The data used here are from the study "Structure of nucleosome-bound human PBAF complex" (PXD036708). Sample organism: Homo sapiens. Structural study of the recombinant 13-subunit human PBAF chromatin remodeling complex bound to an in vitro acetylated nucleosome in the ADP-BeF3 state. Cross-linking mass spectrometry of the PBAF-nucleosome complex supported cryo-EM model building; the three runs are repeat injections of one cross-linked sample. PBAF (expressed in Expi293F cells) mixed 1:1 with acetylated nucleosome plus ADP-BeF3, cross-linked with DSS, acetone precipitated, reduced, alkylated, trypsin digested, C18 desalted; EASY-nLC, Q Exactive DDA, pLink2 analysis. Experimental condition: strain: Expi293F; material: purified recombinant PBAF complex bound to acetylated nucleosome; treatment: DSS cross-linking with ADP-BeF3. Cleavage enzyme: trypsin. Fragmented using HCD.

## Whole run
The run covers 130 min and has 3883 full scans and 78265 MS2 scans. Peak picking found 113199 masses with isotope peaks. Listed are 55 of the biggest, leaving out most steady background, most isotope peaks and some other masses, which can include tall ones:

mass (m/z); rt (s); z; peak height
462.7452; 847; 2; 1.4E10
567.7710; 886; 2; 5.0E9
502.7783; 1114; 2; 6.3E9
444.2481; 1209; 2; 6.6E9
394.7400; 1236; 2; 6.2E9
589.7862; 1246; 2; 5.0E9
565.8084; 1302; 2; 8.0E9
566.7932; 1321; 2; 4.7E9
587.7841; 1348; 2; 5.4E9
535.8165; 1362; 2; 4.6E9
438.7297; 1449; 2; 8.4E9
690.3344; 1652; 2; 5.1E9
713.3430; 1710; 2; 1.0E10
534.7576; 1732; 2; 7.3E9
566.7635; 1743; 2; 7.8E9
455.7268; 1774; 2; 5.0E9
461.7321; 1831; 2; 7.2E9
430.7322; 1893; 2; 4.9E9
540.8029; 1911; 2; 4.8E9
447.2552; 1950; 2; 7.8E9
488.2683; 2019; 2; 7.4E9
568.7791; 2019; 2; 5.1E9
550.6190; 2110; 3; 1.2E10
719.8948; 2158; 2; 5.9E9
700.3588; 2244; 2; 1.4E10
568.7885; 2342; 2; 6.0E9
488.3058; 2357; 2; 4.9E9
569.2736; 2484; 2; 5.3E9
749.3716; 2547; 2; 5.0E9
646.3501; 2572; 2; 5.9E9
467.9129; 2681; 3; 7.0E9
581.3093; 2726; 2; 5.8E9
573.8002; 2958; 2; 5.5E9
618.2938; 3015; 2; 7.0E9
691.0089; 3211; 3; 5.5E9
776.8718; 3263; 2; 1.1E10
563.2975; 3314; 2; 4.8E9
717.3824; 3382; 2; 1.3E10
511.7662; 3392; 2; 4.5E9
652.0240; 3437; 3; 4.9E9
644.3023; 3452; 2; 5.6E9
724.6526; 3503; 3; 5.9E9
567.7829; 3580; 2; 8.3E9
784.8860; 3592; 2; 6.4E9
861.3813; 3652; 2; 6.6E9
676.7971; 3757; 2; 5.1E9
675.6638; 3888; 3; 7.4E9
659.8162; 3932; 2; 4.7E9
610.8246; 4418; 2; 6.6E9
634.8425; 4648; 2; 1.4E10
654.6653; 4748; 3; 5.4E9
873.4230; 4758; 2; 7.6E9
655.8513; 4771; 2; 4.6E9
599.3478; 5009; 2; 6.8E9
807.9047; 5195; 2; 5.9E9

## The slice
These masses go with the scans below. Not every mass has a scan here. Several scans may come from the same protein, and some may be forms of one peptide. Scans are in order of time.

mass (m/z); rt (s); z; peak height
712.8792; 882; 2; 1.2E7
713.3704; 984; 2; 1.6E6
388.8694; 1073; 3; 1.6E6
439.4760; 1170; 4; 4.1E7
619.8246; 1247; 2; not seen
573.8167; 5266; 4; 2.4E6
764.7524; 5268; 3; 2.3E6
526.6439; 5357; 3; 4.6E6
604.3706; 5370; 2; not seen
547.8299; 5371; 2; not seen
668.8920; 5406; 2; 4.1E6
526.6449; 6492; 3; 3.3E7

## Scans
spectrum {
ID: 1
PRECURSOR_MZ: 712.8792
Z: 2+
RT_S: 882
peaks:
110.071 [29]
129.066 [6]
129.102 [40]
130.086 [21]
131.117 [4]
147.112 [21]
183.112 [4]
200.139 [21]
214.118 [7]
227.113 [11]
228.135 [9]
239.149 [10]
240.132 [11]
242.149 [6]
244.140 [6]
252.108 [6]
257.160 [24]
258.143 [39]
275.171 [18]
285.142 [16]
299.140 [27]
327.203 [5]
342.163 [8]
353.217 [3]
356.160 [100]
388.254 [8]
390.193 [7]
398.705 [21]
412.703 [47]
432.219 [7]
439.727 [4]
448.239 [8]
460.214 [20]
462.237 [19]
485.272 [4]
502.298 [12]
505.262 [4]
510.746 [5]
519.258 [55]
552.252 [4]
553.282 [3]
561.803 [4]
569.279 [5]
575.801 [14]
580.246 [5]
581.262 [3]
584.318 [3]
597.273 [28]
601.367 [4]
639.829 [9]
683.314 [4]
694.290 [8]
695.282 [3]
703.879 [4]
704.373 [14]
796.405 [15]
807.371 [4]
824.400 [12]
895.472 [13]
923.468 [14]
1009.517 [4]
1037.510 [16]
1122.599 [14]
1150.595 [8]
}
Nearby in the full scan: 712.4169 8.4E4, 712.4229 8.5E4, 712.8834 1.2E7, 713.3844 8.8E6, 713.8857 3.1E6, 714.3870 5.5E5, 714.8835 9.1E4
Annotation: 110.07: imm. H, 129.10: y1-H2O, 130.09: y1-NH3, 147.11: y1, 200.14: int. NL-CO, 214.12: int. VN, 227.11: b2-NH3, 228.14: int. NL, 242.15: int. IQ, 244.14: b2, 252.11: int. HN, 257.16: y2-H2O, 258.14: y2-NH3, 275.17: y2, 327.20: int. NLV, 356.16: b6 2+, 388.25: y3, 412.70: b7 2+, 432.22: a4, 460.21: b4, 462.24: b8 2+, 485.27: y4-NH3, 502.30: y4, 510.75: b9-NH3 2+, 519.26: b9 2+, 569.28: a5, 575.80: b10 2+, 580.25: b5-NH3, 597.27: b5, 601.37: y5, 639.83: b11 2+, 694.29: b6-NH3, 703.88: prec-H2O 2+, 704.37: prec-NH3 2+, 796.41: a7, 807.37: b7-NH3, 824.40: b7, 895.47: a8, 923.47: b8, 1009.52: a9, 1037.51: b9, 1122.60: a10, 1150.60: b10
ID: SRSEHNLVNIQK
Reliability: 99%

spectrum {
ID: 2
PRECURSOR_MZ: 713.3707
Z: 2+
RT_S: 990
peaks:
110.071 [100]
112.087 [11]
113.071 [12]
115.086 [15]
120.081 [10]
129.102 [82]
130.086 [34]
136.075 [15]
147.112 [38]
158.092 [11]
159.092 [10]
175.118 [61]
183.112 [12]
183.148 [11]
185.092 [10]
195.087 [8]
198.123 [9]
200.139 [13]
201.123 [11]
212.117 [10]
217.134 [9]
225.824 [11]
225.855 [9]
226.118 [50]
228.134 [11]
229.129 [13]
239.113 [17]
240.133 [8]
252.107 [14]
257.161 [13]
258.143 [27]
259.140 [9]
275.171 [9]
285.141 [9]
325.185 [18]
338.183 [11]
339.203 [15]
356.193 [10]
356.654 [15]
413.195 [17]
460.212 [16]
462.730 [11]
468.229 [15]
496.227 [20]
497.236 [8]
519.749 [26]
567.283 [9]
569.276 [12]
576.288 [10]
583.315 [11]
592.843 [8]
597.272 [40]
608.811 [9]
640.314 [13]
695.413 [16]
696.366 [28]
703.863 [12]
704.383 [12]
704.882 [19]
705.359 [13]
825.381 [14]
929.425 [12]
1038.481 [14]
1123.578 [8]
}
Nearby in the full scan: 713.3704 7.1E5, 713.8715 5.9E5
Compared with scan 1, this peptide measures about 0.98 Da heavier. Recurring here: that scan's b4, b5, y1 and y2. Shifted by that mass, divided by the ion's charge: scan 1's b6 2+ to 356.65, b7 to 825.38, b7 2+ to 413.20, b8 2+ to 462.73, b9 to 1038.48.
Annotation: 110.07: imm. H, 112.09: imm. R-NH3, 129.10: y1-H2O, 130.09: y1-NH3, 147.11: y1, 257.16: y2-H2O, 258.14: y2-NH3, 275.17: y2, 356.19: int. NIQ, 356.65: b6 2+, 413.20: b7 2+, 460.21: b4, 462.73: b8 2+, 519.75: b9 2+, 567.28: b10-H2O 2+, 569.28: a5, 576.29: b10 2+, 597.27: b5, 640.31: b11 2+, 825.38: b7, 1038.48: b9
ID: SRSEHN(deam)LVNIQK
Reliability: 98%

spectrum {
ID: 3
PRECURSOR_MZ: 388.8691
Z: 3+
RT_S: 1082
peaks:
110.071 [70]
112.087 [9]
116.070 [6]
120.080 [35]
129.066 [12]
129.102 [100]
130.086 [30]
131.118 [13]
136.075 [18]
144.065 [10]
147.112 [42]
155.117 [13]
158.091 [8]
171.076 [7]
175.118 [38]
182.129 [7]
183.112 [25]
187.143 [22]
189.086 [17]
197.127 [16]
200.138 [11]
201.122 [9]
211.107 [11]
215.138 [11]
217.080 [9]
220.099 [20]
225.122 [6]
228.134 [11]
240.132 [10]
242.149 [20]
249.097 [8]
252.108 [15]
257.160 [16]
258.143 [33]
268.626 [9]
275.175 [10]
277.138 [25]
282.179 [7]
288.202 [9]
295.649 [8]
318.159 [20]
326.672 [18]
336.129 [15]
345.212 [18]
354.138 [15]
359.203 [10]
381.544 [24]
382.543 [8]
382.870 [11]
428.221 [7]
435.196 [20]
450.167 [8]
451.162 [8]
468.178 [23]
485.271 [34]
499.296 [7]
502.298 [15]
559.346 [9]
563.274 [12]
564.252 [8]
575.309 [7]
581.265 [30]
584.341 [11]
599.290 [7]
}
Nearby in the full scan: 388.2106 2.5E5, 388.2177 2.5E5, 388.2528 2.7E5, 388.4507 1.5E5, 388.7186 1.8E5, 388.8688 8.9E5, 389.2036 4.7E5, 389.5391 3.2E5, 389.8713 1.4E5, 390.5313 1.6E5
Annotation: 110.07: imm. H, 129.10: y1-H2O, 130.09: y1-NH3, 147.11: y1, 189.09: a2, 217.08: b2, 257.16: y2-H2O, 258.14: y2-NH3, 275.18: y2, 336.13: b3-H2O, 354.14: b3, 382.87: prec-H2O 3+, 450.17: b4-H2O, 451.16: b4-NH3, 468.18: b4, 485.27: y4, 581.27: b5, 584.34: y5
ID: SEHNLVN(-nh3)IQK
Reliability: 60%
Also possible: none of these (40%)

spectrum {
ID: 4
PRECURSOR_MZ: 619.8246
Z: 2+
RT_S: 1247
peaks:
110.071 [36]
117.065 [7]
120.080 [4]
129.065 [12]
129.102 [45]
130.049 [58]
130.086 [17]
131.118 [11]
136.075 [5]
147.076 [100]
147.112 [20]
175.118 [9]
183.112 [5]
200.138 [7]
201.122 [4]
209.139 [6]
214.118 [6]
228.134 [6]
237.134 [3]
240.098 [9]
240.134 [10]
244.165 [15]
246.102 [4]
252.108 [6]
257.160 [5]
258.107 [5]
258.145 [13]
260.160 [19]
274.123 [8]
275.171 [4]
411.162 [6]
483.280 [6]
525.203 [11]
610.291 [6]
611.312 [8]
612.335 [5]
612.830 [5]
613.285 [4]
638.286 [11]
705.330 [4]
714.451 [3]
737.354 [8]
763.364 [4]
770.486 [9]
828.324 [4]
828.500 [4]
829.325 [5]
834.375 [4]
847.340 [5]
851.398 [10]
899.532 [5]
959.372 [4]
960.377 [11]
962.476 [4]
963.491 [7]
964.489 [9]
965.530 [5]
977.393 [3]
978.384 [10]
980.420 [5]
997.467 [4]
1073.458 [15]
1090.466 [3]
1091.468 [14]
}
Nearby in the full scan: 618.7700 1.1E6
Annotation: 110.07: imm. H, 117.07: a1, 129.10: y1-H2O, 130.09: y1-NH3, 147.11: y1, 257.16: y2-H2O, 258.15: y2-NH3, 275.17: y2, 411.16: b3, 483.28: y8 2+, 525.20: b4, 610.29: a5, 611.31: prec-NH3 2+, 638.29: b5, 714.45: y6, 737.35: b6, 828.50: y7, 834.38: b7-NH3, 851.40: b7, 964.49: b8
ID: (cam)-SEHNLVNIQK
Reliability: 45%
Also possible: SE(cam)HNLVNIQK (25%); none of these (30%)
The doubt is over which residue is modified.

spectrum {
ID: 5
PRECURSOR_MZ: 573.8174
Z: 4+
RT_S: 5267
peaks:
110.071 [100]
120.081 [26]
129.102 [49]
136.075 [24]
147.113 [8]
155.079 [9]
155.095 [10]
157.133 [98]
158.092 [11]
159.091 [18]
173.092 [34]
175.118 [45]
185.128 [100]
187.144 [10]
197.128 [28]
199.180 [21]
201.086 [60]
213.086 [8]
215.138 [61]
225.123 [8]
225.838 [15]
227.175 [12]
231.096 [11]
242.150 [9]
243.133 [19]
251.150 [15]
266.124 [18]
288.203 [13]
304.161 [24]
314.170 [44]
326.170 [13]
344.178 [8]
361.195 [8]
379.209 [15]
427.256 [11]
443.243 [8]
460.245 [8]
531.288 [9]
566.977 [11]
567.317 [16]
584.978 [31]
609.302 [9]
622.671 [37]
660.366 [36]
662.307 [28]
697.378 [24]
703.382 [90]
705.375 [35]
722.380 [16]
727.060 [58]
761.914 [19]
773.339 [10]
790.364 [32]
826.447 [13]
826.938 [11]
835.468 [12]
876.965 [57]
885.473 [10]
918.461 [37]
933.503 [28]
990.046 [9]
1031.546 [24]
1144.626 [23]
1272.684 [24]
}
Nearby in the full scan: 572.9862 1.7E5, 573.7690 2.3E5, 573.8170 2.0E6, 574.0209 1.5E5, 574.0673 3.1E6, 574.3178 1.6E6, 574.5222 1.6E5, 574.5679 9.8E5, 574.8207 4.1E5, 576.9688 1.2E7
Annotation: 110.07: imm. H, 157.13: a2, 158.09: y1-NH3, 173.09: int. AE-CO, 175.12: y1, 185.13: b2, 187.14: int. LT-CO, 197.13: int. LT-H2O, 199.18: int. LL-CO, 201.09: int. AE, 213.09: int. TE-H2O, 215.14: int. LT, 225.12: int. EL-H2O, 227.18: int. LL, 231.10: int. TE, 242.15: int. QL, 243.13: int. EL, 251.15: int. LH, 266.12: int. HQ, 304.16: y2, 314.17: b3, 326.17: int. LTE-H2O, 344.18: int. LTE, 379.21: int. LHQ, 427.26: b4, 584.98: y14 3+, 622.67: y15 3+, 660.37: y16 3+, 662.31: y5, 703.38: y17 3+, 705.38: y11 2+, 727.06: y18 3+, 761.91: y12 2+, 773.34: y6-NH3, 790.36: y6, 876.97: y14 2+, 918.46: y7, 933.50: y15 2+, 990.05: y16 2+, 1031.55: y8, 1144.63: y9, 1272.68: y10
ID: IAELLTELHQLIKQTQEER
Reliability: 99%

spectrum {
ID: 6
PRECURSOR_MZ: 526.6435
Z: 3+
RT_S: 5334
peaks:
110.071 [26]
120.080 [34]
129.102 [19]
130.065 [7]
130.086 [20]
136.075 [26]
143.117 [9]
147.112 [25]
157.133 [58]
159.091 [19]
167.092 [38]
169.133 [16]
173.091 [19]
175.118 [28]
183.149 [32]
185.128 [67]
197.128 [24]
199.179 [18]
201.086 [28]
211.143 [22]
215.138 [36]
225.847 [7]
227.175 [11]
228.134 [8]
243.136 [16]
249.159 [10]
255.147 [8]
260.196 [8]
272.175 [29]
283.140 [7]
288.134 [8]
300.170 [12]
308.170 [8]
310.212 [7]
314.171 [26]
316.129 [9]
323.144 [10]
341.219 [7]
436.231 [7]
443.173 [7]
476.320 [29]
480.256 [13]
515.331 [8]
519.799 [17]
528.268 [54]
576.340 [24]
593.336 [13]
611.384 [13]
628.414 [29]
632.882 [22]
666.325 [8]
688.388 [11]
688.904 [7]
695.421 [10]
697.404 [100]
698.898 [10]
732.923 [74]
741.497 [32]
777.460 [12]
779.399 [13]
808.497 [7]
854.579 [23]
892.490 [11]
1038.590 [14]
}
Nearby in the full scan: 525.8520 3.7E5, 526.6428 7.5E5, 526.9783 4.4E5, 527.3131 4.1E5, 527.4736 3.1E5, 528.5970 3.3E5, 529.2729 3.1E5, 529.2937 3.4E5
Compared with scan 5, the neutral mass is about 714.33 Da lighter. Recurring here: scan 5's b2 and b3. Shifted by that mass, divided by the ion's charge: scan 5's y14 2+ to 519.80 (y8 2+ here), y15 2+ to 576.34 (y9 2+ here), y16 2+ to 632.88 (y10 2+ here).
Annotation: 110.07: imm. H, 129.10: y1-H2O, 130.09: y1-NH3, 147.11: y1, 157.13: a2, 185.13: b2, 260.20: y2, 314.17: b3, 436.23: int. LH(cam)Q, 519.80: y8 2+, 576.34: y9 2+, 632.88: y10 2+, 695.42: y5, 697.40: y11 2+, 732.92: y12 2+, 808.50: y6, 1038.59: y8
ID: IAELLTELH(cam)QLIK
Reliability: 70%
Also possible: none of these (30%)

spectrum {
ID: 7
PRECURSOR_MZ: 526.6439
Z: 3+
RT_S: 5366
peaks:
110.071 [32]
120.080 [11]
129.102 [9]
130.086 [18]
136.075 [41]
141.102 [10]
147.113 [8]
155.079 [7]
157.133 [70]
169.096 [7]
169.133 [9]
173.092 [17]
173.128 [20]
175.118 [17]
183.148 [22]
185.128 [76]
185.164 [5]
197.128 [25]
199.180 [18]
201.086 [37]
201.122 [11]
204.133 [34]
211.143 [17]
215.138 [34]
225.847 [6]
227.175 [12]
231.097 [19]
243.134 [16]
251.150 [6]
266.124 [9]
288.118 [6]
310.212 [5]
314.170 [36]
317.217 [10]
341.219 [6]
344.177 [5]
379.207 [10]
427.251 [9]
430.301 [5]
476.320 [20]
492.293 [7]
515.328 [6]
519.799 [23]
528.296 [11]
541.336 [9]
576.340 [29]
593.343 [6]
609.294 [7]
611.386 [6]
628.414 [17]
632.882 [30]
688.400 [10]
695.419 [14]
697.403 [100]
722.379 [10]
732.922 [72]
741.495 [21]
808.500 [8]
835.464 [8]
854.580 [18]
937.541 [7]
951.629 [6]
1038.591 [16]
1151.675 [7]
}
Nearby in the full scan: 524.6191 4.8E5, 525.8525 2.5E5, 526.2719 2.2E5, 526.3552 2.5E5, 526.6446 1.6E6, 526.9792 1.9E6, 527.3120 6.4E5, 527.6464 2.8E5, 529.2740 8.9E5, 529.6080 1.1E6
Annotation: none
ID: unidentified

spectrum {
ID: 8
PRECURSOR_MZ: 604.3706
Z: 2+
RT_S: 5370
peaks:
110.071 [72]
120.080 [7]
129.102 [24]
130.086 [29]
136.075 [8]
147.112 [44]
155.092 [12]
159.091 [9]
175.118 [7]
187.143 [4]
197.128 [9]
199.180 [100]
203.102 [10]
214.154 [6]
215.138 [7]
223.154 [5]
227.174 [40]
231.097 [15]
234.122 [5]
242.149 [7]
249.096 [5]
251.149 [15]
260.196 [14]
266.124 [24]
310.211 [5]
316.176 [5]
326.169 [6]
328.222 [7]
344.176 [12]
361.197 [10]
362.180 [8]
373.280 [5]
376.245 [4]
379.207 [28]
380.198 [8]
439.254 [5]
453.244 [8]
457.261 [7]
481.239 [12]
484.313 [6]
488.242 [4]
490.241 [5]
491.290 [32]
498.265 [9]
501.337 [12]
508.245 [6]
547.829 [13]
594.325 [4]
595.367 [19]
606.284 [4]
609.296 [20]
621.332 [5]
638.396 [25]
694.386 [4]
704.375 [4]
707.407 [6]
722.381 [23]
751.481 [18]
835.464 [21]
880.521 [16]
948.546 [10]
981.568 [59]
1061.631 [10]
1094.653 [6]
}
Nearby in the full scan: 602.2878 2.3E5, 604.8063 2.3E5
Annotation: 110.07: imm. H, 129.10: y1-H2O, 130.09: y1-NH3, 147.11: y1, 187.14: int. LT-CO, 197.13: int. LT-H2O, 199.18: a2, 203.10: int. TE-CO, 214.15: int. QL-CO, 215.14: int. LT, 223.15: int. LH-CO, 227.17: b2, 231.10: int. TE, 242.15: int. QL, 251.15: int. LH, 260.20: y2, 266.12: int. HQ, 310.21: b3-H2O, 328.22: b3, 373.28: y3, 376.25: y6 2+, 379.21: int. LHQ, 439.25: b4-H2O, 457.26: b4, 481.24: int. TELH, 484.31: y4-NH3, 491.29: y8 2+, 501.34: y4, 547.83: y9 2+, 595.37: prec-H2O 2+, 638.40: y5, 707.41: b6, 751.48: y6, 835.46: b7, 880.52: y7, 948.55: b8, 981.57: y8, 1061.63: b9, 1094.65: y9
ID: LLTELHQLIK
Reliability: 99%

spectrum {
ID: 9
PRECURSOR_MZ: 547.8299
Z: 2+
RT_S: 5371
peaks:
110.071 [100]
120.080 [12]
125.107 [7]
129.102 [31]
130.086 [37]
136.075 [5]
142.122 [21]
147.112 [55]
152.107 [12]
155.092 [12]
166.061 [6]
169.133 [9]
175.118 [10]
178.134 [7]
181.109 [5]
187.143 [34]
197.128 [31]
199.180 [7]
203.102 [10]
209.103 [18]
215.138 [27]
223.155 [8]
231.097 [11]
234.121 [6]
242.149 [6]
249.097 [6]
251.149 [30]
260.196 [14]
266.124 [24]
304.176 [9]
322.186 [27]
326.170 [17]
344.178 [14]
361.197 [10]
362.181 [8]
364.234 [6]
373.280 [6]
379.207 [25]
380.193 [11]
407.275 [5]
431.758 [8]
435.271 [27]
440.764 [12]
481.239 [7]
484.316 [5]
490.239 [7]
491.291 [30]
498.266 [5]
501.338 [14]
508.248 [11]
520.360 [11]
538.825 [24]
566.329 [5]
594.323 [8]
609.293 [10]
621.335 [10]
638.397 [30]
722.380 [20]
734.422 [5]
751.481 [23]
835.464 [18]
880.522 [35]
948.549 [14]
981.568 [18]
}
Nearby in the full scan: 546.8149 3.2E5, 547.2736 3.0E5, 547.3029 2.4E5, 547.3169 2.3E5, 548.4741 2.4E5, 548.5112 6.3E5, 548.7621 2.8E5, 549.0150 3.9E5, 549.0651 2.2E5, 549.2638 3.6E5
Relative to scan 8, this peptide measures about 113.08 Da lighter. Shared peaks include that scan's y2, y3, y4, y5, y6, y7, y8 and y8 2+. Shifted by that mass: scan 8's b3 to 215.14 (b2 here), b4 to 344.18 (b3 here), b6 to 594.32 (b5 here), b7 to 722.38 (b6 here), b8 to 835.46 (b7 here).
Annotation: 110.07: imm. H, 129.10: y1-H2O, 130.09: y1-NH3, 147.11: y1, 187.14: a2, 197.13: b2-H2O, 203.10: int. TE-CO, 215.14: b2, 223.16: int. LH-CO, 231.10: int. TE, 242.15: int. QL, 251.15: int. LH, 260.20: y2, 266.12: int. HQ, 326.17: b3-H2O, 344.18: b3, 362.18: int. ELH-H2O, 373.28: y3, 379.21: int. LHQ, 380.19: int. ELH, 431.76: y7-H2O 2+, 440.76: y7 2+, 481.24: int. TELH, 484.32: y4-NH3, 491.29: y8 2+, 501.34: y4, 508.25: int. ELHQ, 538.83: prec-H2O 2+, 566.33: a5, 594.32: b5, 638.40: y5, 722.38: b6, 751.48: y6, 835.46: b7, 880.52: y7, 948.55: b8, 981.57: y8
ID: LTELHQLIK
Reliability: 99%

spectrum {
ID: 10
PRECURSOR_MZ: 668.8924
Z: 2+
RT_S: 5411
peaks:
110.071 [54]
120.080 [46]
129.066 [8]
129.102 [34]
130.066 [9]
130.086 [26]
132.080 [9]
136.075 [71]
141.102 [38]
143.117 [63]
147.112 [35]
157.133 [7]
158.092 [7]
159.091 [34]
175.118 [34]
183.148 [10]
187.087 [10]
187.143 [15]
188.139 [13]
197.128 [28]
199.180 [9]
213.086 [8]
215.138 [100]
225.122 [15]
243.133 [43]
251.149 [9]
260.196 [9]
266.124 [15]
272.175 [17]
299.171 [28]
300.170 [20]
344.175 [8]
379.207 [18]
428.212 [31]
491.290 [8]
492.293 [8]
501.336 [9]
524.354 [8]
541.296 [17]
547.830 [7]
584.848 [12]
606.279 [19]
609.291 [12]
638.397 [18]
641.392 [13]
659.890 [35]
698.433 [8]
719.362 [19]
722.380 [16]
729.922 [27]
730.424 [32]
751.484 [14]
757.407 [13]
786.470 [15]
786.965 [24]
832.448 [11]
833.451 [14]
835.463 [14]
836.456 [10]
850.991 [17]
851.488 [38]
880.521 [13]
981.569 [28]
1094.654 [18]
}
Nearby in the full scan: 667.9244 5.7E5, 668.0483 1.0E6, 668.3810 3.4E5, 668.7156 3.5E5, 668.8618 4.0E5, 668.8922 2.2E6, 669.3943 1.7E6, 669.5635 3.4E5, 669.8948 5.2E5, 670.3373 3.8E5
Compared with scan 8, the neutral mass is about 129.04 Da heavier. Shared peaks include that scan's y4, y5, y6, y7, y8, y8 2+, y9 and y9 2+. Moved by the same mass: scan 8's b6 to 836.46 (b7 here).
Annotation: 110.07: imm. H, 129.10: y1-H2O, 130.09: y1-NH3, 147.11: y1, 215.14: a2, 225.12: b2-H2O, 243.13: b2, 260.20: y2, 379.21: int. LHQ, 491.29: y8 2+, 492.29: int. LHQL, 501.34: y4, 547.83: y9 2+, 638.40: y5, 659.89: prec-H2O 2+, 751.48: y6, 836.46: b7, 880.52: y7, 981.57: y8, 1094.65: y9
ID: ELLTELHQLIK
Reliability: 99%

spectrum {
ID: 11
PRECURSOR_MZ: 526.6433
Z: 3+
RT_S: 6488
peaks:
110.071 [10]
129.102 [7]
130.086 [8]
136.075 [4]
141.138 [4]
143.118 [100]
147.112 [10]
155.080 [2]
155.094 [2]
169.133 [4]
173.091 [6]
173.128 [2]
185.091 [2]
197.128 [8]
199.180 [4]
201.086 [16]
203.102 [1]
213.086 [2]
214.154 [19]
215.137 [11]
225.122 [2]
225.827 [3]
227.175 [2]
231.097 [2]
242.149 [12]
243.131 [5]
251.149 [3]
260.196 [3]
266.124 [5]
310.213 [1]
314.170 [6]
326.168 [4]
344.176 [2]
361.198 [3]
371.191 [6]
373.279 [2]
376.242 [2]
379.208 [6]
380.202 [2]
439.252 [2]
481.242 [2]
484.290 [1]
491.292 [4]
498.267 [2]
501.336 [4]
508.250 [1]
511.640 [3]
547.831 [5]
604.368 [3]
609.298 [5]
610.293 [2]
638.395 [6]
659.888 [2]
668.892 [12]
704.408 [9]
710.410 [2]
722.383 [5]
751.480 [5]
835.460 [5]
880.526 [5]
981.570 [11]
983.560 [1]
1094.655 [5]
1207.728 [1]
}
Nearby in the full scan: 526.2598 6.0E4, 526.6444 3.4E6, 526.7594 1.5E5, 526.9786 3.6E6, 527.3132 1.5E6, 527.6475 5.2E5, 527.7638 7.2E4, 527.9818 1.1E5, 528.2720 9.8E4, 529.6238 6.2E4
Relative to scan 10, the neutral mass is about 241.14 Da heavier. The peaks in common include scan 10's y4, y5, y6, y7, y8, y8 2+, y9 and y9 2+.
Annotation: 110.07: imm. H, 129.10: y1-H2O, 130.09: y1-NH3, 143.12: a1, 147.11: y1, 173.09: int. AE-CO, 197.13: int. LT-H2O, 199.18: int. LL-CO, 201.09: int. AE, 203.10: int. TE-CO, 213.09: int. TE-H2O, 214.15: a2, 215.14: int. LT, 225.12: int. EL-H2O, 227.18: int. LL, 231.10: int. TE, 242.15: b2, 243.13: int. EL, 251.15: int. LH, 260.20: y2, 266.12: int. HQ, 314.17: int. AEL, 371.19: b3, 373.28: y3, 376.24: y6 2+, 379.21: int. LHQ, 481.24: int. TELH, 491.29: y8 2+, 501.34: y4, 508.25: int. ELHQ, 547.83: y9 2+, 604.37: y10 2+, 638.40: y5, 659.89: y11-H2O 2+, 668.89: y11 2+, 704.41: y12 2+, 751.48: y6, 880.53: y7, 981.57: y8, 1094.66: y9, 1207.73: y10
ID: (cam)-IAELLTELHQLIK
Reliability: 80%
Also possible: none of these (20%)

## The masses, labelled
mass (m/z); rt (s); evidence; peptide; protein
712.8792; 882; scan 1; SRSEHNLVNIQK; SGF29
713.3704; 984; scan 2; SRSEHN(deam)LVNIQK; SGF29
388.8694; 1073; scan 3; SEHNLVN(-nh3)IQK (uncertain); SGF29, if the peptide is right
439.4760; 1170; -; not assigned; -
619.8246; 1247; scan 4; (cam)-SEHNLVNIQK (only a guess); SGF29, if the peptide is right
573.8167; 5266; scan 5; IAELLTELHQLIKQTQEER; SGF29
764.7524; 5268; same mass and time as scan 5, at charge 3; IAELLTELHQLIKQTQEER; SGF29
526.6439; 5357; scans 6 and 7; IAELLTELH(cam)QLIK (uncertain); SGF29, if the peptide is right
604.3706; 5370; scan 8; LLTELHQLIK; SGF29
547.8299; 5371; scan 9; LTELHQLIK; SGF29
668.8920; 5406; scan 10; ELLTELHQLIK; SGF29
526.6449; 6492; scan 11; (cam)-IAELLTELHQLIK (uncertain); SGF29, if the peptide is right

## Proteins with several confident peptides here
- Scans 1, 2, 5, 8, 9 and 10: 5 peptides of SAGA-associated factor 29 (SGF29, Q96ES7). These scans cover residues 10-40 of its 293 residues. Scans 3, 4, 6 and 11 may belong here too.